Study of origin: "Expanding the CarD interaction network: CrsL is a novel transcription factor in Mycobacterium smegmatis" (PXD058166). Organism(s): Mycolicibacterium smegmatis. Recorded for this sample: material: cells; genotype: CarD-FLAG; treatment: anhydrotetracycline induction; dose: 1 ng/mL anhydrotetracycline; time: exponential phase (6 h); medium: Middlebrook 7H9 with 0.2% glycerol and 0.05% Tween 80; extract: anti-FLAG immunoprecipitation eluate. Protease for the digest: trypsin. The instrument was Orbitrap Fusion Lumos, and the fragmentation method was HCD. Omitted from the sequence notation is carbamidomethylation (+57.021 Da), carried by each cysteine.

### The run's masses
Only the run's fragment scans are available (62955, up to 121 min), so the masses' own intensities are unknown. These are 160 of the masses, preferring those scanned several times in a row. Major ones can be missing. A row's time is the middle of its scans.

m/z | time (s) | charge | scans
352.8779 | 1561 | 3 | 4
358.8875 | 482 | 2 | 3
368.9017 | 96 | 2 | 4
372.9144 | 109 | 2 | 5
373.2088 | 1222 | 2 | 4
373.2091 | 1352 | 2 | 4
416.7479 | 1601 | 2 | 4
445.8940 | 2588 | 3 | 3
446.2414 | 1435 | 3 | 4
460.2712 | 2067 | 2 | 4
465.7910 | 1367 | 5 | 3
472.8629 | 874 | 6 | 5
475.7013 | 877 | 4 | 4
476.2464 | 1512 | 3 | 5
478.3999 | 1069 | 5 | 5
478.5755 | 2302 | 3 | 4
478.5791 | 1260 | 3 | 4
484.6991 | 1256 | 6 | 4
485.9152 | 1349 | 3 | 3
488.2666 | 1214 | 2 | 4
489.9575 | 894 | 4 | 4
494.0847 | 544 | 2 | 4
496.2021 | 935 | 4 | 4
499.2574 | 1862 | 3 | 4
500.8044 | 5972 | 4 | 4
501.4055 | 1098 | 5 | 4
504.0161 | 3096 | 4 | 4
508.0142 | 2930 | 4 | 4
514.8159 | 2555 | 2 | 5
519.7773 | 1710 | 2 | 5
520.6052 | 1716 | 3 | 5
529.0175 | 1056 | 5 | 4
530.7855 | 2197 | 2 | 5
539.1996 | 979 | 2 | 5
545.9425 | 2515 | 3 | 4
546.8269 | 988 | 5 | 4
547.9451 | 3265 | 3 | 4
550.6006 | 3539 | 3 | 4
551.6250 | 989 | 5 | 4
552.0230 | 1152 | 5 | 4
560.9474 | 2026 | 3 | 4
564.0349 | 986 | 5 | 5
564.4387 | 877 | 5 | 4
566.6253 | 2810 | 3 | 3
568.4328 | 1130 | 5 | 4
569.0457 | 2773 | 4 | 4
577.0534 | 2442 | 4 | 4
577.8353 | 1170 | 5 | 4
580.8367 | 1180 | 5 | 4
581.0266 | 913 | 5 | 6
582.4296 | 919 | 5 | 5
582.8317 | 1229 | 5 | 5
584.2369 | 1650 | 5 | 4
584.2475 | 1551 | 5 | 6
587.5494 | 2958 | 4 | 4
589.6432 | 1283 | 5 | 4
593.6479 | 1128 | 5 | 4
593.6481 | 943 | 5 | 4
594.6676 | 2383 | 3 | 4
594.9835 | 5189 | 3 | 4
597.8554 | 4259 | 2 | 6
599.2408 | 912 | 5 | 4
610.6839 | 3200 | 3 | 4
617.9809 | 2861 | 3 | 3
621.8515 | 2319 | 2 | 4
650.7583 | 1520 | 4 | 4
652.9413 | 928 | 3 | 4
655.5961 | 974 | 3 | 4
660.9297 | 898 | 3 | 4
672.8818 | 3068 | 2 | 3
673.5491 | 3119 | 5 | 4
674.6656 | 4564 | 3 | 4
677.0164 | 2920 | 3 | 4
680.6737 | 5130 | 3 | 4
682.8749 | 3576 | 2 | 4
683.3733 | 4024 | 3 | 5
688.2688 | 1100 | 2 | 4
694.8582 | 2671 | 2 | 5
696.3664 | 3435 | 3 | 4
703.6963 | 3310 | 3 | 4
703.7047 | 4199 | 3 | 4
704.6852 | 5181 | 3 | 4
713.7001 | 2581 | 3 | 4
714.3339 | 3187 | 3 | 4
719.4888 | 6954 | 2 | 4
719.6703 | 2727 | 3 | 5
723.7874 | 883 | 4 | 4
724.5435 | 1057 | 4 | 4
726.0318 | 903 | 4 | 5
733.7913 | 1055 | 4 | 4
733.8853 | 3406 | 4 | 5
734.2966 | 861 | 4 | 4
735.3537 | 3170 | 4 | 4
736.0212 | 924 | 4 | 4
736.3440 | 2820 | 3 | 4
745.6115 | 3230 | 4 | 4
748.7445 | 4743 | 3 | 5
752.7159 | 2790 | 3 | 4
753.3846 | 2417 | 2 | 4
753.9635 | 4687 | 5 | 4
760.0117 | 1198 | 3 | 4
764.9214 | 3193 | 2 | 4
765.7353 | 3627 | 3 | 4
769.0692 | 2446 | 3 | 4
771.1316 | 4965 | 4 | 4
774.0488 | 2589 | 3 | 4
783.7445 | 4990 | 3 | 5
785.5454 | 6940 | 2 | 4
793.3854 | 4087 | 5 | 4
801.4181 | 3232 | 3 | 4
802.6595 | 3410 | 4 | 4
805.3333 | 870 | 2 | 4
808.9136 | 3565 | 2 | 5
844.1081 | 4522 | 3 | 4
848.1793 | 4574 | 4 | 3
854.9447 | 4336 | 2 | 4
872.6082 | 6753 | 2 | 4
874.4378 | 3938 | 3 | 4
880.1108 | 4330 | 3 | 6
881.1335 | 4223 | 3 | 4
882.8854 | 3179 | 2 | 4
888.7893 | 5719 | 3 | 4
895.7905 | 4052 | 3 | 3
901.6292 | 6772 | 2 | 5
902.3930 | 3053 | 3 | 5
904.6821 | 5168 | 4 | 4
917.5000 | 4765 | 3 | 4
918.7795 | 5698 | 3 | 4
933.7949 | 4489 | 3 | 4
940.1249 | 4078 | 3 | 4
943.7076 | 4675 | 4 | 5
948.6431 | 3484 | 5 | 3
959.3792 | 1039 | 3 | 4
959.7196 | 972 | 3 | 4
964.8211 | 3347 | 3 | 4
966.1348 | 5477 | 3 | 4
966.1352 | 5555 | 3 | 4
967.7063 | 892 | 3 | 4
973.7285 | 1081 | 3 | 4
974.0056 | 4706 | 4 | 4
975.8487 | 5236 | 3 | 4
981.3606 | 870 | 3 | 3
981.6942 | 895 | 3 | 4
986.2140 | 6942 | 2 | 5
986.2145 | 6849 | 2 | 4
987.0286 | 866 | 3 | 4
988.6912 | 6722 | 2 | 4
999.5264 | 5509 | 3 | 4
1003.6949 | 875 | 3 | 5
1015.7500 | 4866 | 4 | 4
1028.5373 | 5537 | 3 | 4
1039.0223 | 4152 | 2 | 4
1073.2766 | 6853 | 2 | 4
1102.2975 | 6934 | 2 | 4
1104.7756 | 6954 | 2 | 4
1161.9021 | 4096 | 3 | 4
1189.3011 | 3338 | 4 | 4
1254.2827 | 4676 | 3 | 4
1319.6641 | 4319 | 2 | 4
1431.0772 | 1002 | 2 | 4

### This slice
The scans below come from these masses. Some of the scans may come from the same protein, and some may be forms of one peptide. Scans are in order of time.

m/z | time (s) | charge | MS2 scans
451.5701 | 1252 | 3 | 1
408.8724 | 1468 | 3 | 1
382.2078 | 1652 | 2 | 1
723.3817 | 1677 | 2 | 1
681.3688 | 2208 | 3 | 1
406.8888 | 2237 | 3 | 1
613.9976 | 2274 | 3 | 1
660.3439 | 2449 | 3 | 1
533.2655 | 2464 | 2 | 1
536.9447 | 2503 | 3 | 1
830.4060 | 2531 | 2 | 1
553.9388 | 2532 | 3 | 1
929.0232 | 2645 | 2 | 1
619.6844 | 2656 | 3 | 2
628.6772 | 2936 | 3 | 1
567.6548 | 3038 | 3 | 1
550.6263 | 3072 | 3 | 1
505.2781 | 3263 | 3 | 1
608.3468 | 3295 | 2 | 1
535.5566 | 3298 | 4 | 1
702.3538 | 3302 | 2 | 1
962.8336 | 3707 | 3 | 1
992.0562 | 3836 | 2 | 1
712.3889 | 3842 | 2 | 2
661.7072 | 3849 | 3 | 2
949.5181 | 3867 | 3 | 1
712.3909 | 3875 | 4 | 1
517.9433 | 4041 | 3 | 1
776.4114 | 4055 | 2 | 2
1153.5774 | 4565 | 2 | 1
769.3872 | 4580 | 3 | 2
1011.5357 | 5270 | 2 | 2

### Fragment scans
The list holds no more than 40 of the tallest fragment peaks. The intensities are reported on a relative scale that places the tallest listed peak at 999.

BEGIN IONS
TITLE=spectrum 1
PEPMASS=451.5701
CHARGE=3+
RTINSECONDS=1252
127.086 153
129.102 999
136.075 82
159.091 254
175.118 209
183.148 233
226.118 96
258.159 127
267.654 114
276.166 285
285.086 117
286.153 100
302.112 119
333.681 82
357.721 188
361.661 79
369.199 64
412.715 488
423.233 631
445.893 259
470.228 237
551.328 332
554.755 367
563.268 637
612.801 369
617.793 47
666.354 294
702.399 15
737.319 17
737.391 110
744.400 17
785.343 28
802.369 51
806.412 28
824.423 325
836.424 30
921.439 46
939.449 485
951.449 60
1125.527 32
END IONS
Matched peaks: 175.118 -> y1 +R, 276.166 -> y2 +T, 423.233 -> y3 +F, 551.328 -> y4 +K, 666.354 -> y5 +D, 333.681 -> y5 2+, 737.391 -> y6 +A, 369.199 -> y6 2+, 824.423 -> y7 +S, 412.715 -> y7 2+, 939.449 -> y8 +D, 470.228 -> y8 2+, 1125.527 -> y9 +W, 563.268 -> y9 2+, 612.801 -> y10 2+ +V, 802.369 -> b7, 267.654 -> y4-NH3 2+, 806.412 -> y7-H2O, 921.439 -> y8-H2O, 554.755 -> y9-NH3 2+, 785.343 -> b7-NH3, 445.893 -> precursor-NH3 3+, 258.159 -> int. VW-CO, 286.153 -> int. VW, 302.112 -> int. WD, 159.091 -> immonium W
Plausible peptides:
1. KVWDSADKFTR - very strong
Protein: Fatty acid synthase (MSMEI_4637, I7GCU8)

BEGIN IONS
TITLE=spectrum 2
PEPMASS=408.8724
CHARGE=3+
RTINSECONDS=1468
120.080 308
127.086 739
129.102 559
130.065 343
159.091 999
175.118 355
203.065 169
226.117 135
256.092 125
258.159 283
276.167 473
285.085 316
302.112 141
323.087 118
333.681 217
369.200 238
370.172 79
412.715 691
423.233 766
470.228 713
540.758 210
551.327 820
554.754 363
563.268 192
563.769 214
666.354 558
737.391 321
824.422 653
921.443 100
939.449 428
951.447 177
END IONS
Relative to scan 1, the neutral mass is about 128.09 Da lighter. The peaks in common include that scan's y5 2+, y6, y6 2+, y7, y7 2+, y8, y8 2+ and y9 2+.
Matched peaks: 175.118 -> y1 +R, 276.167 -> y2 +T, 423.233 -> y3 +F, 551.327 -> y4 +K, 666.354 -> y5 +D, 333.681 -> y5 2+, 737.391 -> y6 +A, 369.200 -> y6 2+, 824.422 -> y7 +S, 412.715 -> y7 2+, 939.449 -> y8 +D, 470.228 -> y8 2+, 563.268 -> y9 2+ +W, 921.443 -> y8-H2O, 554.754 -> y9-NH3 2+, 258.159 -> a2, 203.065 -> int. DS, 302.112 -> int. WD, 120.080 -> immonium F, 159.091 -> immonium W, 563.769 -> y9 2+ isotope
Plausible peptides:
1. VWDSADKFTR - very strong
Protein: Fatty acid synthase (MSMEI_4637, I7GCU8)

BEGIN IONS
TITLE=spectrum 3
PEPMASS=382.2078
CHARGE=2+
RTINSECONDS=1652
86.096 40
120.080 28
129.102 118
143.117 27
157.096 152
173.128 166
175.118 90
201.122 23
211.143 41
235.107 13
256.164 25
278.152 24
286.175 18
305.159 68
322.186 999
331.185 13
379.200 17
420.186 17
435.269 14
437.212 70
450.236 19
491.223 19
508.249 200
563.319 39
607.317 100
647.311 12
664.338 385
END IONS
Matched peaks: 175.118 -> y1 +R, 322.186 -> y2 +F, 437.212 -> y3 +D, 508.249 -> y4 +A, 607.317 -> y5 +V, 664.338 -> y6 +G, 157.096 -> b2 +VG, 256.164 -> b3 +V, 305.159 -> y2-NH3, 420.186 -> y3-NH3, 491.223 -> y4-NH3, 647.311 -> y6-NH3, 129.102 -> a2, 120.080 -> immonium F
Plausible peptides:
1. VGVADFR - very strong
Protein: Fatty acid synthase (MSMEI_4637, I7GCU8)

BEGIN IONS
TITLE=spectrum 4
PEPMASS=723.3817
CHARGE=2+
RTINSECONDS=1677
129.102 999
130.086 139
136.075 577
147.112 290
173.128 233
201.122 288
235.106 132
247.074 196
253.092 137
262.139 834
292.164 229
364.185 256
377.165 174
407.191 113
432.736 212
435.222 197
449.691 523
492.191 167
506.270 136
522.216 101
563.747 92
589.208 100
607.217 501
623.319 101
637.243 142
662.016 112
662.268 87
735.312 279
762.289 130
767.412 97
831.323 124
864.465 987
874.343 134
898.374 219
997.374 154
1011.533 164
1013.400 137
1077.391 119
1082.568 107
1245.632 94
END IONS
Matched peaks: 147.112 -> y1 +K, 767.412 -> y7, 864.465 -> y8 +P, 432.736 -> y8 2+, 1011.533 -> y9 +F, 506.270 -> y9 2+, 1082.568 -> y10 +A, 1245.632 -> y11 +Y, 623.319 -> y11 2+, 201.122 -> b2 +TV, 364.185 -> b3 +Y, 435.222 -> b4 +A, 129.102 -> y1-H2O, 130.086 -> y1-NH3, 173.128 -> a2, 136.075 -> immonium Y
Plausible peptides:
1. TVYAFPGQGIQHK - very strong
Protein: Fatty acid synthase (MSMEI_4637, I7GCU8)

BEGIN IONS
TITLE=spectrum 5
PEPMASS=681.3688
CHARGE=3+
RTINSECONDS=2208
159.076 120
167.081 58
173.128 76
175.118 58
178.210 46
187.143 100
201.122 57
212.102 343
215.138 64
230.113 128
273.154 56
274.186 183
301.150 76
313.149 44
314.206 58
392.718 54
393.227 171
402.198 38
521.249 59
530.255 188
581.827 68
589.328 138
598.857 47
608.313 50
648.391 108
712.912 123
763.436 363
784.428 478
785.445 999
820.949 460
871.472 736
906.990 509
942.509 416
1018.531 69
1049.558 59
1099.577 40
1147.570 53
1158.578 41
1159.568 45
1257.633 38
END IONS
Matched peaks: 175.118 -> y1 +R, 274.186 -> y2 +V, 589.328 -> y5 +SVE, 785.445 -> y7 +PV, 393.227 -> y7 2+, 598.857 -> y11 2+, 648.391 -> y12 2+ +V, 712.912 -> y13 2+ +E, 763.436 -> y14 2+ +T, 820.949 -> y15 2+ +D, 871.472 -> y16 2+ +T, 906.990 -> y17 2+ +A, 942.509 -> y18 2+ +A, 159.076 -> b2 +AS, 230.113 -> b3 +A, 301.150 -> b4 +A, 402.198 -> b5 +T, 530.255 -> b11 2+, 1158.578 -> b12 +V, 1257.633 -> b13 +V, 212.102 -> b3-H2O, 521.249 -> b11-H2O 2+, 273.154 -> a4
Plausible peptides:
1. ASAATDTEVGRVVPVSVEVR - very strong
Protein: Fatty acid synthase (MSMEI_4637, I7GCU8)

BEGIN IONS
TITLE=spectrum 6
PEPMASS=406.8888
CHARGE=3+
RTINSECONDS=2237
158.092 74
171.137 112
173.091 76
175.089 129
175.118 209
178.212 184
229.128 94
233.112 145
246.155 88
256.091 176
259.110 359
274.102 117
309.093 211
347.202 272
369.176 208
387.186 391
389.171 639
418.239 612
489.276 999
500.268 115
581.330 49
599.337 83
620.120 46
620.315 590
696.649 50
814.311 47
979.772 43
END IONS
Matched peaks: 175.118 -> y1 +R, 246.155 -> y2 +A, 347.202 -> y3 +T, 418.239 -> y4 +A, 489.276 -> y5 +A, 620.315 -> y6 +M, 387.186 -> b4, 500.268 -> b5 +L, 599.337 -> b6 +V, 158.092 -> y1-NH3, 229.128 -> y2-NH3, 369.176 -> b4-H2O, 581.330 -> b6-H2O, 173.091 -> int. AT, 256.091 -> int. GSE-H2O, 274.102 -> int. GSE
Plausible peptides:
1. IGSELVMAATAR - very strong
Protein: Fatty acid synthase (MSMEI_4637, I7GCU8)

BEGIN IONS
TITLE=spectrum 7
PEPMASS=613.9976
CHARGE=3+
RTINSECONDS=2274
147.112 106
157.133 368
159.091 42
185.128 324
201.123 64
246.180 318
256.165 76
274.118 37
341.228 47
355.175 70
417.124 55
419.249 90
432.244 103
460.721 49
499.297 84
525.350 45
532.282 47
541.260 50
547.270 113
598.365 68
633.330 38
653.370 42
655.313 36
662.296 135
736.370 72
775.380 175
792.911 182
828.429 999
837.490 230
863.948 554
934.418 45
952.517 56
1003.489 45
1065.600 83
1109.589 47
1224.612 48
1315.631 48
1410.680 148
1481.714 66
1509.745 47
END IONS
Matched peaks: 147.112 -> y1 +K, 246.180 -> y2 +V, 432.244 -> y4 +AD, 547.270 -> y5 +D, 662.296 -> y6 +D, 775.380 -> y7 +L, 1003.489 -> y9 +ID, 1315.631 -> y12 +PSQ, 736.370 -> y13 2+ +R, 792.911 -> y14 2+ +I, 828.429 -> y15 2+ +A, 863.948 -> y16 2+ +A, 185.128 -> b2 +LA, 256.165 -> b3 +A, 525.350 -> b5 +IR, 837.490 -> b8 +PSQ, 419.249 -> b8 2+, 1065.600 -> b10 +ID, 157.133 -> a2, 341.228 -> int. AIR, 417.124 -> int. DDAD, 541.260 -> int. PSQID
Plausible peptides:
1. LAAIRPSQIDLDDADVK - very strong
Protein: Fatty acid synthase (MSMEI_4637, I7GCU8)

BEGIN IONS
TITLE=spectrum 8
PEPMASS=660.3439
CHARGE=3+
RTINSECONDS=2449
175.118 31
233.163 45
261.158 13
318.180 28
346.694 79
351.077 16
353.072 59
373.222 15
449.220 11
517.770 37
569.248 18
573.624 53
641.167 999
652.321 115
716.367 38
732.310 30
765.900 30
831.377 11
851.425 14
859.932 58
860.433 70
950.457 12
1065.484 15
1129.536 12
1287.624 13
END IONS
Matched peaks: 175.118 -> y1 +R, 346.694 -> y5 2+, 517.770 -> y8 2+ +QVD, 652.321 -> y11 2+ +PGD, 716.367 -> y12 2+ +K, 765.900 -> y13 2+ +V, 859.932 -> y15 2+ +GM, 573.624 -> y15 3+, 261.158 -> b2 +FL, 318.180 -> b3 +G, 449.220 -> b4 +M, 1287.624 -> b12, 851.425 -> y15-NH3 2+, 233.163 -> a2, 860.433 -> y15 2+ isotope
Plausible peptides:
1. FLGMVKPGDQVDFRVDR - very strong
Protein: Fatty acid synthase (MSMEI_4637, I7GCU8)

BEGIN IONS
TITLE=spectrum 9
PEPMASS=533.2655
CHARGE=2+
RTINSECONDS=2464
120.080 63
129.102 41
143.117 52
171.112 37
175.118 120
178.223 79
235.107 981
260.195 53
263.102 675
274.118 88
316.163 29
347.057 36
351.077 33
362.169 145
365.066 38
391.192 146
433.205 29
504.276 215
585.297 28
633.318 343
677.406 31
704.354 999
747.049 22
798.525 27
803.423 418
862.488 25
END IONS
Matched peaks: 175.118 -> y1 +R, 391.192 -> y3 +SE, 504.276 -> y4 +I, 633.318 -> y5 +E, 704.354 -> y6 +A, 803.423 -> y7 +V, 263.102 -> b2 +DF, 362.169 -> b3 +V, 433.205 -> b4 +A, 235.107 -> a2, 143.117 -> int. VA-CO, 171.112 -> int. VA, 120.080 -> immonium F
Plausible peptides:
1. DFVAEISER - very strong
Protein: Fatty acid synthase (MSMEI_4637, I7GCU8)

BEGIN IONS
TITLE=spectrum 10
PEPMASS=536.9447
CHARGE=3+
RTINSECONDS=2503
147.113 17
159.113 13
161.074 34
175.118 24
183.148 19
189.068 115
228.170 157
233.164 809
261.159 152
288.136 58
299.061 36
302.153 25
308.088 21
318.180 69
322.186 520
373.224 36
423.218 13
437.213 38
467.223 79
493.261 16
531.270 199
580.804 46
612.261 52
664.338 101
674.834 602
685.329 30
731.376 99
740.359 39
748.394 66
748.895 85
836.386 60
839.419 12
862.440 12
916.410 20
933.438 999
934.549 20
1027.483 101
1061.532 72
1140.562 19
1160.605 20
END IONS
Relative to scan 8, the neutral mass is about 370.20 Da lighter. Shared peaks include that scan's b2, b3 and y1. Shifted by that mass, divided by the ion's charge: scan 8's y11 2+ to 467.223 (y8 2+ here), y12 2+ to 531.270 (y9 2+ here), y13 2+ to 580.804 (y10 2+ here), y15 2+ to 674.834 (y12 2+ here).
Matched peaks: 175.118 -> y1 +R, 322.186 -> y2 +F, 437.213 -> y3 +D, 664.338 -> y5 +QV, 836.386 -> y7 +GD, 933.438 -> y8 +P, 467.223 -> y8 2+, 1061.532 -> y9 +K, 531.270 -> y9 2+, 1160.605 -> y10 +V, 580.804 -> y10 2+, 674.834 -> y12 2+ +GM, 731.376 -> y13 2+ +L, 261.159 -> b2 +FL, 318.180 -> b3 +G, 916.410 -> y8-NH3, 233.164 -> a2, 161.074 -> int. GM-CO, 189.068 -> int. GM, 228.170 -> int. VK, 288.136 -> int. GMV, 302.153 -> int. LGM, 612.261 -> int. PGDQVD
Plausible peptides:
1. FLGMVKPGDQVDFR - very strong
Protein: Fatty acid synthase (MSMEI_4637, I7GCU8)

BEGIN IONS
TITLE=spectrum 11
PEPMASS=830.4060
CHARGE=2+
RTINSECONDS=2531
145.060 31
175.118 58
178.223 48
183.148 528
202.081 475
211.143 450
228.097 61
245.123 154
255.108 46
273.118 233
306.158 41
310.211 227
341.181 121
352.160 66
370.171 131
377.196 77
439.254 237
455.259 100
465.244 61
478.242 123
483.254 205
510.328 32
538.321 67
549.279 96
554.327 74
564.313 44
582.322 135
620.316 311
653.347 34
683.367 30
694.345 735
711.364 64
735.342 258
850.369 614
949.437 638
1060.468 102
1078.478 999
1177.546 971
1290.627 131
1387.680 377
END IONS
Matched peaks: 175.118 -> y1 +R, 306.158 -> y2 +M, 377.196 -> y3 +A, 478.242 -> y4 +T, 549.279 -> y5 +A, 620.316 -> y6 +A, 735.342 -> y7 +D, 850.369 -> y8 +D, 949.437 -> y9 +V, 1078.478 -> y10 +E, 1177.546 -> y11 +V, 1290.627 -> y12 +I, 1387.680 -> y13 +P, 694.345 -> y13 2+, 145.060 -> b2 +SG, 202.081 -> b3 +G, 273.118 -> b4 +A, 370.171 -> b5 +P, 483.254 -> b6 +I, 582.322 -> b7 +V, 711.364 -> b8 +E, 1060.468 -> y10-H2O, 255.108 -> b4-H2O, 352.160 -> b5-H2O, 465.244 -> b6-H2O, 564.313 -> b7-H2O, 245.123 -> a4, 455.259 -> a6, 554.327 -> a7, 683.367 -> a8, 183.148 -> int. PI-CO, 211.143 -> int. PI, 310.211 -> int. PIV, 439.254 -> int. PIVE, 538.321 -> int. PIVEV, 653.347 -> int. PIVEVD
Plausible peptides:
1. SGGAPIVEVDDAATAMR - very strong
Protein: Fatty acid synthase (MSMEI_4637, I7GCU8)

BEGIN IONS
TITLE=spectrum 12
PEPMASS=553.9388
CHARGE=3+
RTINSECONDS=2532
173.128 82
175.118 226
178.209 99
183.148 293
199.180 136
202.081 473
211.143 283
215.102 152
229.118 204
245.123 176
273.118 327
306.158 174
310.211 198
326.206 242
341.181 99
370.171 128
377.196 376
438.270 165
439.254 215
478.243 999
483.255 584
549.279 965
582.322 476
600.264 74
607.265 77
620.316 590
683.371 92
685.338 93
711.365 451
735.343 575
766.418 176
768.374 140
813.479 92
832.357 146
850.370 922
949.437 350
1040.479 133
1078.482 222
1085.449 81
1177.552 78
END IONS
Same neutral mass as scan 11, in a different charge state and at about the same time. Recurring here: scan 11's y4, y5, y6, y7, y8, y9, y10 and y11.
Matched peaks: 175.118 -> y1 +R, 306.158 -> y2 +M, 377.196 -> y3 +A, 478.243 -> y4 +T, 549.279 -> y5 +A, 620.316 -> y6 +A, 735.343 -> y7 +D, 850.370 -> y8 +D, 949.437 -> y9 +V, 1078.482 -> y10 +E, 1177.552 -> y11 +V, 202.081 -> b3 +SGG, 273.118 -> b4 +A, 370.171 -> b5 +P, 483.255 -> b6 +I, 582.322 -> b7 +V, 711.365 -> b8 +E, 1040.479 -> b11 +VDD, 832.357 -> y8-H2O, 685.338 -> y13-H2O 2+, 245.123 -> a4, 683.371 -> a8, 183.148 -> int. PI-CO, 211.143 -> int. PI, 215.102 -> int. VD, 229.118 -> int. VE, 310.211 -> int. PIV, 439.254 -> int. PIVE
Plausible peptides:
1. SGGAPIVEVDDAATAMR - very strong
Protein: Fatty acid synthase (MSMEI_4637, I7GCU8)

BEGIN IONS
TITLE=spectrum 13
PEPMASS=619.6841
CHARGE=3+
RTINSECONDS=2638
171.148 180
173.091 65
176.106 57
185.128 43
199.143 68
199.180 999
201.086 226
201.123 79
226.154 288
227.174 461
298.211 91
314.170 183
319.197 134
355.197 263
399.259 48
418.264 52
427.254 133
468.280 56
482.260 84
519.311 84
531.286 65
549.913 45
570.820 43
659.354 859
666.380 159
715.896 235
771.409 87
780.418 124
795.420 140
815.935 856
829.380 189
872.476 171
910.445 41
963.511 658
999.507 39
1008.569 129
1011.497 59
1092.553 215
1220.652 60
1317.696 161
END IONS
Matched peaks: 319.197 -> y3 +TAK, 418.264 -> y4 +V, 519.311 -> y5 +T, 666.380 -> y6 +F, 795.420 -> y7 +E, 963.511 -> y9 +PA, 482.260 -> y9 2+, 1092.553 -> y10 +E, 1220.652 -> y11 +K, 1317.696 -> y12 +P, 659.354 -> y12 2+, 715.896 -> y13 2+ +L, 780.418 -> y14 2+ +E, 815.935 -> y15 2+ +A, 872.476 -> y16 2+ +L, 227.174 -> b2 +LL, 298.211 -> b3 +A, 427.254 -> b4 +E, 201.123 -> y2-NH3, 771.409 -> y14-H2O 2+, 199.180 -> a2, 399.259 -> a4, 173.091 -> int. TA, 185.128 -> int. LA, 201.086 -> int. AE, 226.154 -> int. PK, 314.170 -> int. LAE, 355.197 -> int. PKE, 468.280 -> int. ELPK
Plausible peptides:
1. LLAELPKEPAEFTVTAK - very strong
Protein: Fatty acid synthase (MSMEI_4637, I7GCU8)

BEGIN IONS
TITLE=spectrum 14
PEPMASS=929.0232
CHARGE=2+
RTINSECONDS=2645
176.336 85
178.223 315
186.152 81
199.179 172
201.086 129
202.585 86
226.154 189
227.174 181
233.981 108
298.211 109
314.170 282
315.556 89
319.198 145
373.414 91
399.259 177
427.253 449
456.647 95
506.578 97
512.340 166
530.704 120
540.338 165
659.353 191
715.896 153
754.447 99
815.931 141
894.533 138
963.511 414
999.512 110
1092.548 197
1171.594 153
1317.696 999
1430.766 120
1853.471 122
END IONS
The same neutral mass as scan 13, at another charge and at about the same time. Recurring here: that scan's b4, y3, y9, y10, y12, y12 2+, y13 2+ and y15 2+.
Matched peaks: 319.198 -> y3 +TAK, 963.511 -> y9, 1092.548 -> y10 +E, 1317.696 -> y12 +PK, 659.353 -> y12 2+, 1430.766 -> y13 +L, 715.896 -> y13 2+, 815.931 -> y15 2+ +AE, 227.174 -> b2 +LL, 298.211 -> b3 +A, 427.253 -> b4 +E, 540.338 -> b5 +L, 894.533 -> b8 +PKE, 199.179 -> a2, 399.259 -> a4, 512.340 -> a5, 201.086 -> int. AE, 226.154 -> int. PK, 314.170 -> int. LAE
Plausible peptides:
1. LLAELPKEPAEFTVTAK - strong
Protein: Fatty acid synthase (MSMEI_4637, I7GCU8)

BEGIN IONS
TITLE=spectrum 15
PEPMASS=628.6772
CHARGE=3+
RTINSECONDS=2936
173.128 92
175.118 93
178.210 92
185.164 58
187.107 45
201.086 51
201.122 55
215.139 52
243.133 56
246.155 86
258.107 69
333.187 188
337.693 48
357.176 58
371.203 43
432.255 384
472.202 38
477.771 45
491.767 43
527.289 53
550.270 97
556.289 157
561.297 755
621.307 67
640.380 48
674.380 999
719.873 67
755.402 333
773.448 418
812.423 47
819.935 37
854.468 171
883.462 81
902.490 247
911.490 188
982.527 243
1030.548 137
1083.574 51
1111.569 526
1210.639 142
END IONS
Matched peaks: 175.118 -> y1 +R, 246.155 -> y2 +A, 333.187 -> y3 +S, 432.255 -> y4 +V, 561.297 -> y5 +E, 674.380 -> y6 +L, 337.693 -> y6 2+, 773.448 -> y7 +V, 902.490 -> y8 +E, 1030.548 -> y10 +GA, 371.203 -> b3 +VDR, 527.289 -> b5 +VG, 640.380 -> b6 +I, 755.402 -> b7 +D, 854.468 -> b8 +V, 911.490 -> b9 +G, 982.527 -> b10 +A, 491.767 -> b10 2+, 1111.569 -> b11 +E, 556.289 -> b11 2+, 1210.639 -> b12 +V, 819.935 -> b16 2+, 187.107 -> a2, 1083.574 -> a11, 201.086 -> int. AE, 215.139 -> int. LE-CO, 243.133 -> int. LE, 258.107 -> int. GAE, 357.176 -> int. VGAE
Plausible peptides:
1. VDRVGIDVGAEVLEVSAR - very strong
Protein: Fatty acid synthase (MSMEI_4637, I7GCU8)

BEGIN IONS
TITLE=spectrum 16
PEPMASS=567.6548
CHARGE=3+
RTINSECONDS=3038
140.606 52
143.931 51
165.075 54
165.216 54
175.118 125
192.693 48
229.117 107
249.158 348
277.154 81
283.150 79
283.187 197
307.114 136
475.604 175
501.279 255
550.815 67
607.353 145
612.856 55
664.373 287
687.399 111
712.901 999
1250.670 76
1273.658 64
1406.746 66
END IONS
Matched peaks: 175.118 -> y1 +R, 501.279 -> y8 2+, 550.815 -> y9 2+ +V, 607.353 -> y10 2+ +L, 664.373 -> y11 2+ +N, 712.901 -> y12 2+ +P, 475.604 -> y12 3+, 277.154 -> b2 +YI, 249.158 -> a2, 229.117 -> int. LD
Plausible peptides:
1. YIPNLVPRPFTLDR - strong
Protein: Fatty acid synthase (MSMEI_4637, I7GCU8)

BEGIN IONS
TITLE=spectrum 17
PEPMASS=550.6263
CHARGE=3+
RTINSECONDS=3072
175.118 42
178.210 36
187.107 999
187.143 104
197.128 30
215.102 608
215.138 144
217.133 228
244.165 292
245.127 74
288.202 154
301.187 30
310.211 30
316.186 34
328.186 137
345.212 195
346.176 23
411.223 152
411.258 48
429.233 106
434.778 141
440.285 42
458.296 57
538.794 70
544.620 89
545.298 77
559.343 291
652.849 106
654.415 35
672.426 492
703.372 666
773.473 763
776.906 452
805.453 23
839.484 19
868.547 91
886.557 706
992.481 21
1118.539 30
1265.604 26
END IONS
Matched peaks: 175.118 -> y1 +R, 288.202 -> y2 +I, 545.298 -> y4 +QE, 805.453 -> y6 +FI, 538.794 -> y8 2+ +RD, 652.849 -> y10 2+ +LD, 703.372 -> y11 2+ +T, 776.906 -> y12 2+ +F, 245.127 -> b2 +PF, 346.176 -> b3 +T, 992.481 -> b8, 217.133 -> a2, 544.620 -> precursor-H2O 3+
Plausible peptides:
1. PFTLDRDFIQEIR - very strong
Protein: Fatty acid synthase (MSMEI_4637, I7GCU8)

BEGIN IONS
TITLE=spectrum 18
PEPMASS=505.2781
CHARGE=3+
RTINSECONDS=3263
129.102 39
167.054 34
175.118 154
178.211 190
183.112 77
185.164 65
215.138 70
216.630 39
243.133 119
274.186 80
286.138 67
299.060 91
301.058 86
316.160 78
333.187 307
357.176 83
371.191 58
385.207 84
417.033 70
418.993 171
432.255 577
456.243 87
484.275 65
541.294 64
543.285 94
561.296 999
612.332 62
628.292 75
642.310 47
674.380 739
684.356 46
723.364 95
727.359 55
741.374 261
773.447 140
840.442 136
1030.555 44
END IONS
Against scan 15, the neutral mass is about 370.20 Da lighter. The peaks in common include scan 15's y1, y3, y4, y5, y6, y7 and y10. Shifted by that mass: scan 15's b7 to 385.207 (b4 here), b8 to 484.275 (b5 here), b9 to 541.294 (b6 here), b10 to 612.332 (b7 here), b11 to 741.374 (b8 here).
Matched peaks: 175.118 -> y1 +R, 333.187 -> y3 +SA, 432.255 -> y4 +V, 216.630 -> y4 2+, 561.296 -> y5 +E, 674.380 -> y6 +L, 773.447 -> y7 +V, 1030.555 -> y10 +GAE, 385.207 -> b4, 484.275 -> b5 +V, 541.294 -> b6 +G, 612.332 -> b7 +A, 741.374 -> b8 +E, 840.442 -> b9 +V, 316.160 -> y3-NH3, 543.285 -> y5-H2O, 723.364 -> b8-H2O, 129.102 -> a2, 215.138 -> int. LE-CO, 243.133 -> int. LE, 286.138 -> int. GID, 357.176 -> int. VGAE
Plausible peptides:
1. VGIDVGAEVLEVSAR - very strong
Protein: Fatty acid synthase (MSMEI_4637, I7GCU8)

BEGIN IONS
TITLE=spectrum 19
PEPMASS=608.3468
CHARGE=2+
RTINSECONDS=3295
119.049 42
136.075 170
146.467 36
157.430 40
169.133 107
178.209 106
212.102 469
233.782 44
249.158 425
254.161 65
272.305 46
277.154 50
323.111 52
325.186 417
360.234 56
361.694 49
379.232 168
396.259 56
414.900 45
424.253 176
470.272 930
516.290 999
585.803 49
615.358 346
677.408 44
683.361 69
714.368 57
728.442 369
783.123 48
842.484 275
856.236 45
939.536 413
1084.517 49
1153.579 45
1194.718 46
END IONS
Matched peaks: 516.290 -> y4, 615.358 -> y5 +V, 728.442 -> y6 +L, 842.484 -> y7 +N, 939.536 -> y8 +P, 470.272 -> y8 2+, 277.154 -> b2 +YI, 249.158 -> a2, 212.102 -> int. PN, 254.161 -> int. PR, 325.186 -> int. IPN, 424.253 -> int. PNLV, 677.408 -> int. PNLVPR, 136.075 -> immonium Y
Plausible peptides:
1. YIPNLVPRPF - very strong
Protein: Fatty acid synthase (MSMEI_4637, I7GCU8)

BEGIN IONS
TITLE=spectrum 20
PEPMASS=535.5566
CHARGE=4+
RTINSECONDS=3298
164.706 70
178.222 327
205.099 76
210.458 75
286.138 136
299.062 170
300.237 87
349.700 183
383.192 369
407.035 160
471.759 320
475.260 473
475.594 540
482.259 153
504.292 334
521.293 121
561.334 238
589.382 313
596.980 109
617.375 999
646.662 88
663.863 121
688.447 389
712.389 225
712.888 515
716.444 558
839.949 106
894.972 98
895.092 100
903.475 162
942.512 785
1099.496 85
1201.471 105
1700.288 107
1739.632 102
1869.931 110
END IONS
Matched peaks: 561.334 -> y5, 349.700 -> y6 2+ +H, 942.512 -> y8 +PF, 471.759 -> y8 2+, 521.293 -> y9 2+ +V, 663.863 -> y12 2+ +GID, 712.389 -> y13 2+ +P, 475.260 -> y13 3+, 504.292 -> b4, 617.375 -> b5 +L, 716.444 -> b6 +V, 589.382 -> a5, 688.447 -> a6, 286.138 -> int. GID, 383.192 -> int. PGID, 482.259 -> int. PGIDV, 475.594 -> y13 3+ isotope
Plausible peptides:
1. RSFILVPGIDVPFHSSVLR - strong
Protein: Fatty acid synthase (MSMEI_4637, I7GCU8)

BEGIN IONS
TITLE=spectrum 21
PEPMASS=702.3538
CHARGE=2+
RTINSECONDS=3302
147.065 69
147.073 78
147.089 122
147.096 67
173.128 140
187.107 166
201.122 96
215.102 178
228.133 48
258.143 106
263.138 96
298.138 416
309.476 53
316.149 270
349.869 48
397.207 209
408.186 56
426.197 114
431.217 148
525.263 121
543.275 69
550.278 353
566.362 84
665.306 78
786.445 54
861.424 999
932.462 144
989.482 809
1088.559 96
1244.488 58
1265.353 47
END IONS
Matched peaks: 263.138 -> y2 +PF, 550.278 -> y4 +MR, 665.306 -> y5 +D, 861.424 -> y7 +PV, 431.217 -> y7 2+, 932.462 -> y8 +A, 989.482 -> y9 +G, 1088.559 -> y10 +V, 215.102 -> b2 +DV, 316.149 -> b3 +T, 543.275 -> b6 +VGA, 298.138 -> b3-H2O, 397.207 -> b4-H2O, 525.263 -> b6-H2O, 187.107 -> a2, 173.128 -> int. VT-CO, 201.122 -> int. VT, 228.133 -> int. VGA, 258.143 -> int. TVG
Plausible peptides:
1. DVTVGAPVDMRPF - very strong
Protein: Fatty acid synthase (MSMEI_4637, I7GCU8)

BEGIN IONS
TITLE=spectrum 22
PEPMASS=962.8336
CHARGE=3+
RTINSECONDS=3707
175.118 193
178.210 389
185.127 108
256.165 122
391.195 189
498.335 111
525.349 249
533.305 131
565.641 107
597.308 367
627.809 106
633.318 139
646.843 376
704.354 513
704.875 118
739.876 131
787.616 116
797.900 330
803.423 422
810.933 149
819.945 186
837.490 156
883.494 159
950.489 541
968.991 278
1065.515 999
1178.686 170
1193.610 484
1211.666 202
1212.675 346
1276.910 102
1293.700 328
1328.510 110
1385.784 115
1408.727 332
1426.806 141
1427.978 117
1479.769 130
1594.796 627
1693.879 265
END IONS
Compared with scan 7, the neutral mass is about 1046.51 Da heavier. The peaks in common include that scan's b2, b3, b5 and b8. Moved by the same mass: scan 7's y1 to 1193.610 (y10 here).
Matched peaks: 175.118 -> y1 +R, 391.195 -> y3 +SE, 633.318 -> y5 +EI, 704.354 -> y6 +A, 803.423 -> y7 +V, 950.489 -> y8 +F, 1065.515 -> y9 +D, 1193.610 -> y10 +K, 597.308 -> y10 2+, 646.843 -> y11 2+ +V, 739.876 -> y13 2+ +AD, 185.127 -> b2 +LA, 256.165 -> b3 +A, 525.349 -> b5 +IR, 837.490 -> b8 +PSQ, 533.305 -> b10 2+ +ID, 1178.686 -> b11 +L, 1293.700 -> b12 +D, 1408.727 -> b13 +D, 704.875 -> b13 2+, 1479.769 -> b14 +A, 1594.796 -> b15 +D, 797.900 -> b15 2+, 1693.879 -> b16 +V, 968.991 -> b18 2+ +KD
Plausible peptides:
1. LAAIRPSQIDLDDADVKDFVAEISER - very strong
Protein: Fatty acid synthase (MSMEI_4637, I7GCU8)

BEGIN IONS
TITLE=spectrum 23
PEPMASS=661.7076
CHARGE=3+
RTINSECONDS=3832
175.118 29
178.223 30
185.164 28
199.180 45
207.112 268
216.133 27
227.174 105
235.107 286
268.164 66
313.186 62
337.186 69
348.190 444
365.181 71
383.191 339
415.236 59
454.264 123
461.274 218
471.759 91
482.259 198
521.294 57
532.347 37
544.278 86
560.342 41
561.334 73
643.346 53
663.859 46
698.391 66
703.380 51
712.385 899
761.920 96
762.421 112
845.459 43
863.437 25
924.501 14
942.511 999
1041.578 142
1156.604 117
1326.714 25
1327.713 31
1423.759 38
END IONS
Relative to scan 20, this peptide measures about 156.10 Da lighter. Recurring here: scan 20's y5, y8, y8 2+, y9 2+, y12 2+ and y13 2+. Shifted by that mass: that scan's b4 to 348.190 (b3 here), b5 to 461.274 (b4 here), b6 to 560.342 (b5 here).
Matched peaks: 175.118 -> y1 +R, 561.334 -> y5, 698.391 -> y6 +H, 845.459 -> y7 +F, 942.511 -> y8 +P, 471.759 -> y8 2+, 521.294 -> y9 2+ +V, 1156.604 -> y10 +D, 1326.714 -> y12 +GI, 663.859 -> y12 2+, 1423.759 -> y13 +P, 712.385 -> y13 2+, 761.920 -> y14 2+ +V, 235.107 -> b2 +SF, 348.190 -> b3 +I, 461.274 -> b4 +L, 560.342 -> b5 +V, 703.380 -> y13-H2O 2+, 207.112 -> a2, 532.347 -> a5, 199.180 -> int. IL-CO, 227.174 -> int. IL, 268.164 -> int. PGI, 383.191 -> int. PGID, 482.259 -> int. PGIDV, 762.421 -> y14 2+ isotope, 1327.713 -> y12 isotope
Plausible peptides:
1. SFILVPGIDVPFHSSVLR - very strong
Protein: Fatty acid synthase (MSMEI_4637, I7GCU8)

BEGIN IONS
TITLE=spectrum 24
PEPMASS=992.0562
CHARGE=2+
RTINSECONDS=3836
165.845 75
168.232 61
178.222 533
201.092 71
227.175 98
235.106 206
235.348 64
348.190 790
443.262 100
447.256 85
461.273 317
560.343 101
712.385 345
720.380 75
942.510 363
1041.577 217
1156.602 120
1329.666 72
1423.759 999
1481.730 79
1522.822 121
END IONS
The same neutral mass as scan 23, in a different charge state and at about the same time. Recurring here: that scan's b2, b3, b4, b5, y8, y10, y13 and y13 2+.
Matched peaks: 942.510 -> y8, 1041.577 -> y9 +V, 1156.602 -> y10 +D, 1423.759 -> y13 +PGI, 712.385 -> y13 2+, 1522.822 -> y14 +V, 235.106 -> b2 +SF, 348.190 -> b3 +I, 461.273 -> b4 +L, 560.343 -> b5 +V, 443.262 -> b4-H2O, 227.175 -> int. IL
Plausible peptides:
1. SFILVPGIDVPFHSSVLR - strong
Protein: Fatty acid synthase (MSMEI_4637, I7GCU8)

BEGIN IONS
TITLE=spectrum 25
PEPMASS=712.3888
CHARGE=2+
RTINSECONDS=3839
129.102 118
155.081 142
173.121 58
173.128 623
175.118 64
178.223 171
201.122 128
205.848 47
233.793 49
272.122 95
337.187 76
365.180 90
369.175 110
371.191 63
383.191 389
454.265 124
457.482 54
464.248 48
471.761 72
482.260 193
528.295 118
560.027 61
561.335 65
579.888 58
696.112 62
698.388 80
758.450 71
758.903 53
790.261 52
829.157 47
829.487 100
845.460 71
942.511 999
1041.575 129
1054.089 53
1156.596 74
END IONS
Compared with scan 24, this peptide measures about 559.33 Da lighter. The peaks in common include that scan's y8, y9 and y10.
Matched peaks: 175.118 -> y1 +R, 561.335 -> y5, 698.388 -> y6 +H, 845.460 -> y7 +F, 942.511 -> y8 +P, 471.761 -> y8 2+, 1041.575 -> y9 +V, 1156.596 -> y10 +D, 155.081 -> b2 +PG, 383.191 -> b4 +ID, 482.260 -> b5 +V, 365.180 -> b4-H2O, 464.248 -> b5-H2O, 454.265 -> a5
Plausible peptides:
1. PGIDVPFHSSVLR - very strong
Protein: Fatty acid synthase (MSMEI_4637, I7GCU8)

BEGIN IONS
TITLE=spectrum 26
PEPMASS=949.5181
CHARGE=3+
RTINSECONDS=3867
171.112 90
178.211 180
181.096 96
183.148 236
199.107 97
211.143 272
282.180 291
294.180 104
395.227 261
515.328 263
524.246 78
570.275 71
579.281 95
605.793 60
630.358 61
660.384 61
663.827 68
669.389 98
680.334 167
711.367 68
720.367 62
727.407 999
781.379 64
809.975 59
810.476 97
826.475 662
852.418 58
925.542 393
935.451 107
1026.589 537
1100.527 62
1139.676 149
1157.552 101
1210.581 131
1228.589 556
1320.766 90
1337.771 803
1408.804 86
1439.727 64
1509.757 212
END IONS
Matched peaks: 515.328 -> y5, 630.358 -> y6 +D, 727.407 -> y7 +P, 826.475 -> y8 +V, 925.542 -> y9 +V, 1026.589 -> y10 +T, 1139.676 -> y11 +L, 1337.771 -> y13 +PT, 669.389 -> y13 2+, 1408.804 -> y14 +A, 809.975 -> y16 2+ +PL, 171.112 -> b2 +VA, 524.246 -> b5 +DHT, 680.334 -> b7 +GV, 781.379 -> b8 +T, 852.418 -> b9 +A, 1100.527 -> b11 +TF, 1157.552 -> b12 +G, 579.281 -> b12 2+, 1228.589 -> b13 +A, 1509.757 -> b16 +PLA, 660.384 -> y13-H2O 2+, 935.451 -> b10-H2O, 570.275 -> b12-H2O 2+, 1210.581 -> b13-H2O, 605.793 -> b13-H2O 2+, 181.096 -> int. PT-H2O, 183.148 -> int. PL-CO, 199.107 -> int. PT, 211.143 -> int. PL, 282.180 -> int. APL, 810.476 -> y16 2+ isotope
Plausible peptides:
1. VADHTGVTATFGAPLAPTLTVVPDALVGR - very strong
Protein: Fatty acid synthase (MSMEI_4637, I7GCU8)

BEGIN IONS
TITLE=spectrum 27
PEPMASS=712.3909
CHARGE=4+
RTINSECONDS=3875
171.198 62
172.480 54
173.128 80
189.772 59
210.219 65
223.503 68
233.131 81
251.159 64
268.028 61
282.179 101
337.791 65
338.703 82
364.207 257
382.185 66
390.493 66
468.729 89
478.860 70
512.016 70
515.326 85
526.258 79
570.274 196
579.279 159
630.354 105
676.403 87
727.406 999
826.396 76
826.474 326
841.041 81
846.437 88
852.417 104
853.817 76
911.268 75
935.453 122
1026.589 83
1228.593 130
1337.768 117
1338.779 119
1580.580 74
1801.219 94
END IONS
Same neutral mass as scan 26, in a different charge state and at about the same time. The peaks in common include that scan's b12 2+, b13, y5, y6, y7, y8, y10 and y13.
Matched peaks: 515.326 -> y5, 630.354 -> y6 +D, 727.406 -> y7 +P, 364.207 -> y7 2+, 826.474 -> y8 +V, 1026.589 -> y10 +TV, 1337.768 -> y13 +PTL, 852.417 -> b9, 579.279 -> b12 2+ +TFG, 1228.593 -> b13 +A, 382.185 -> b8-H2O 2+, 935.453 -> b10-H2O, 570.274 -> b12-H2O 2+, 282.179 -> int. APL, 1338.779 -> y13 isotope
Plausible peptides:
1. VADHTGVTATFGAPLAPTLTVVPDALVGR - strong
Protein: Fatty acid synthase (MSMEI_4637, I7GCU8)

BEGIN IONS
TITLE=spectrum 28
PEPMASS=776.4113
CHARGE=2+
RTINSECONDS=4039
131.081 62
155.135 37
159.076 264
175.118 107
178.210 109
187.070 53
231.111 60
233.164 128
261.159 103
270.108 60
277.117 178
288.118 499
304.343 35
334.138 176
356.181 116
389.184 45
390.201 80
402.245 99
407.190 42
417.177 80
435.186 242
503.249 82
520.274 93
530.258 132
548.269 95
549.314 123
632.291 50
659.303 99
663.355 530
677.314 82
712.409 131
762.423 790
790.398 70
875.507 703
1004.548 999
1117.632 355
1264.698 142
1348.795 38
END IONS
Matched peaks: 175.118 -> y1 +R, 402.245 -> y3 +NL, 549.314 -> y4 +F, 663.355 -> y5 +N, 762.423 -> y6 +V, 875.507 -> y7 +I, 1004.548 -> y8 +E, 1117.632 -> y9 +L, 1264.698 -> y10 +F, 159.076 -> b2 +TG, 288.118 -> b3 +E, 435.186 -> b4 +F, 548.269 -> b5 +L, 677.314 -> b6 +E, 790.398 -> b7 +I, 270.108 -> b3-H2O, 417.177 -> b4-H2O, 530.258 -> b5-H2O, 659.303 -> b6-H2O, 131.081 -> a2, 407.190 -> a4, 520.274 -> a5, 187.070 -> int. GE, 233.164 -> int. FL-CO, 261.159 -> int. FL, 277.117 -> int. EF, 334.138 -> int. GEF, 390.201 -> int. EFL
Plausible peptides:
1. TGEFLEIVNFNLR - very strong
Protein: Fatty acid synthase (MSMEI_4637, I7GCU8)

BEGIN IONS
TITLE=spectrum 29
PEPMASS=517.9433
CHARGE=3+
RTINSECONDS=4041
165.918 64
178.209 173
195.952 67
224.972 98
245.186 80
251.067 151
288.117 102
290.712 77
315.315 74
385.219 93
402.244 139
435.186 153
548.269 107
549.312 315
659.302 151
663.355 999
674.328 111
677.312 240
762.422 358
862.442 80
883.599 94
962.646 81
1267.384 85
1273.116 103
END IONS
Same neutral mass as scan 28, in a different charge state and at about the same time. Recurring here: that scan's b3, b4, b5, b6, y3, y4, y5 and y6.
Matched peaks: 402.244 -> y3 +NLR, 549.312 -> y4 +F, 663.355 -> y5 +N, 762.422 -> y6 +V, 288.117 -> b3 +TGE, 435.186 -> b4 +F, 548.269 -> b5 +L, 677.312 -> b6 +E, 385.219 -> y3-NH3, 659.302 -> b6-H2O
Plausible peptides:
1. TGEFLEIVNFNLR - very strong
Protein: Fatty acid synthase (MSMEI_4637, I7GCU8)

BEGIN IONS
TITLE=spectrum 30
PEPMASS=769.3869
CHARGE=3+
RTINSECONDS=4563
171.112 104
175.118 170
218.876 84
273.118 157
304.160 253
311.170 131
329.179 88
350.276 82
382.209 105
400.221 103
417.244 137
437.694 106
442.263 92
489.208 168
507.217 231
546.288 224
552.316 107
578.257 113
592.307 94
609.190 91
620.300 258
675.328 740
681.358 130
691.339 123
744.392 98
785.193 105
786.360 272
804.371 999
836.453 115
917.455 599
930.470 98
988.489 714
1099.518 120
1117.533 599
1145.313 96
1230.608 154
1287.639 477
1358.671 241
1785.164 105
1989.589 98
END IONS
Matched peaks: 175.118 -> y1 +R, 304.160 -> y2 +E, 417.244 -> y3 +I, 546.288 -> y4 +E, 675.328 -> y5 +E, 804.371 -> y6 +E, 917.455 -> y7 +L, 988.489 -> y8 +A, 1117.533 -> y9 +E, 1230.608 -> y10 +L, 1287.639 -> y11 +G, 1358.671 -> y12 +A, 273.118 -> b3 +GSQ, 507.217 -> b5 +YA, 620.300 -> b6 +I, 691.339 -> b7 +A, 400.221 -> y3-NH3, 786.360 -> y6-H2O, 1099.518 -> y9-H2O, 489.208 -> b5-H2O, 930.470 -> b10-H2O, 592.307 -> a6, 171.112 -> int. VA, 329.179 -> int. AGTV
Plausible peptides:
1. GSQYAIAGTVAGLEALEEEIER - very strong
Protein: Fatty acid synthase (MSMEI_4637, I7GCU8)

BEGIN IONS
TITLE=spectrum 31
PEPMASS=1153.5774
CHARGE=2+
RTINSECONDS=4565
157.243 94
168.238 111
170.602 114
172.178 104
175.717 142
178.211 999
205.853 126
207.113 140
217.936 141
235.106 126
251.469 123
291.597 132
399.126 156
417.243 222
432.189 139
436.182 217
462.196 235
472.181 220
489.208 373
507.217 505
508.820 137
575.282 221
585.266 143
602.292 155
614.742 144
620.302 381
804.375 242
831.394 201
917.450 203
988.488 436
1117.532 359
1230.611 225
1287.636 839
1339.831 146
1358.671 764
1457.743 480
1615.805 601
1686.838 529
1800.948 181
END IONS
The same neutral mass as scan 30, at another charge and at about the same time. Shared peaks include scan 30's y3, y6, y7, y8, y9, y10, y11 and y12.
Matched peaks: 417.243 -> y3 +IER, 804.375 -> y6 +EEE, 917.450 -> y7 +L, 988.488 -> y8 +A, 1117.532 -> y9 +E, 1230.611 -> y10 +L, 1287.636 -> y11 +G, 1358.671 -> y12 +A, 1457.743 -> y13 +V, 1615.805 -> y15 +GT, 1686.838 -> y16 +A, 436.182 -> b4, 507.217 -> b5 +A, 620.302 -> b6 +I, 489.208 -> b5-H2O, 602.292 -> b6-H2O, 831.394 -> b9-H2O, 207.113 -> int. YA-CO, 235.106 -> int. YA
Plausible peptides:
1. GSQYAIAGTVAGLEALEEEIER - very strong
Protein: Fatty acid synthase (MSMEI_4637, I7GCU8)

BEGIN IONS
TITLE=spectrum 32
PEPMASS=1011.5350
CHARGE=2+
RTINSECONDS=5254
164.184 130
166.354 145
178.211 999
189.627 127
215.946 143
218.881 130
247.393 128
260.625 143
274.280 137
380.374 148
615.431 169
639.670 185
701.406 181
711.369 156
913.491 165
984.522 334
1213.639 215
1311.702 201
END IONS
Matched peaks: 701.406 -> y6, 913.491 -> y8 +PD, 984.522 -> y9 +A, 1311.702 -> y12 +VLD, 711.369 -> b8
Plausible peptides:
1. DASGPLAVVLDAPDVLWAGR - weak
Protein: Fatty acid synthase (MSMEI_4637, I7GCU8), if the peptide is right

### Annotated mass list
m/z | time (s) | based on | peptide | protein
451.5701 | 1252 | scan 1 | KVWDSADKFTR | Fatty acid synthase (I7GCU8)
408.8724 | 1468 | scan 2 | VWDSADKFTR | Fatty acid synthase (I7GCU8)
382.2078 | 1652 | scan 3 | VGVADFR | Fatty acid synthase (I7GCU8)
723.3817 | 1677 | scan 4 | TVYAFPGQGIQHK | Fatty acid synthase (I7GCU8)
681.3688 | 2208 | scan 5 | ASAATDTEVGRVVPVSVEVR | Fatty acid synthase (I7GCU8)
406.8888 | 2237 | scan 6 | IGSELVMAATAR | Fatty acid synthase (I7GCU8)
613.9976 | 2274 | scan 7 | LAAIRPSQIDLDDADVK | Fatty acid synthase (I7GCU8)
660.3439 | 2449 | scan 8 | FLGMVKPGDQVDFRVDR | Fatty acid synthase (I7GCU8)
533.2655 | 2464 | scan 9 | DFVAEISER | Fatty acid synthase (I7GCU8)
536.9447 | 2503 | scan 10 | FLGMVKPGDQVDFR | Fatty acid synthase (I7GCU8)
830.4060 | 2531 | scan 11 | SGGAPIVEVDDAATAMR | Fatty acid synthase (I7GCU8)
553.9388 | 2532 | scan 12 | SGGAPIVEVDDAATAMR | Fatty acid synthase (I7GCU8)
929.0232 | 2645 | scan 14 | LLAELPKEPAEFTVTAK | Fatty acid synthase (I7GCU8)
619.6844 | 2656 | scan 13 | LLAELPKEPAEFTVTAK | Fatty acid synthase (I7GCU8)
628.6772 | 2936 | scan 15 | VDRVGIDVGAEVLEVSAR | Fatty acid synthase (I7GCU8)
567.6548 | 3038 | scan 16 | YIPNLVPRPFTLDR | Fatty acid synthase (I7GCU8)
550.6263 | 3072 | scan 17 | PFTLDRDFIQEIR | Fatty acid synthase (I7GCU8)
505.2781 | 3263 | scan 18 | VGIDVGAEVLEVSAR | Fatty acid synthase (I7GCU8)
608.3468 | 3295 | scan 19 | YIPNLVPRPF | Fatty acid synthase (I7GCU8)
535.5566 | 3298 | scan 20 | RSFILVPGIDVPFHSSVLR | Fatty acid synthase (I7GCU8)
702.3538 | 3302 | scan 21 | DVTVGAPVDMRPF | Fatty acid synthase (I7GCU8)
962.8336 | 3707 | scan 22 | LAAIRPSQIDLDDADVKDFVAEISER | Fatty acid synthase (I7GCU8)
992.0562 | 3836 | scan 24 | SFILVPGIDVPFHSSVLR | Fatty acid synthase (I7GCU8)
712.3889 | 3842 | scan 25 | PGIDVPFHSSVLR | Fatty acid synthase (I7GCU8)
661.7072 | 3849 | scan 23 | SFILVPGIDVPFHSSVLR | Fatty acid synthase (I7GCU8)
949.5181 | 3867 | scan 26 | VADHTGVTATFGAPLAPTLTVVPDALVGR | Fatty acid synthase (I7GCU8)
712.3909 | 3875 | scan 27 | VADHTGVTATFGAPLAPTLTVVPDALVGR | Fatty acid synthase (I7GCU8)
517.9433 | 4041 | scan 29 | TGEFLEIVNFNLR | Fatty acid synthase (I7GCU8)
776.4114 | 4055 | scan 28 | TGEFLEIVNFNLR | Fatty acid synthase (I7GCU8)
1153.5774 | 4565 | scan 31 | GSQYAIAGTVAGLEALEEEIER | Fatty acid synthase (I7GCU8)
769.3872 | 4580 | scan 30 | GSQYAIAGTVAGLEALEEEIER | Fatty acid synthase (I7GCU8)
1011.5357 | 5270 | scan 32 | DASGPLAVVLDAPDVLWAGR (uncertain) | Fatty acid synthase (I7GCU8), if the peptide is right

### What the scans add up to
- Scans 1, 2, 3, 4, 5, 6, 7, 8, 9, 10, 11, 12, 13, 14, 15, 16, 17, 18, 19, 20, 21, 22, 23, 24, 25, 26, 27, 28, 29, 30 and 31: 25 peptides of Fatty acid synthase (MSMEI_4637, I7GCU8). These scans cover residues 1027-1043, 1077-1105, 1141-1177, 1227-1239, 1299-1342, 1348-1360, 1375-1385, 1500-1560, 1569-1594 and 1614-1634 of its 3089 residues. Scan 32 may belong here too.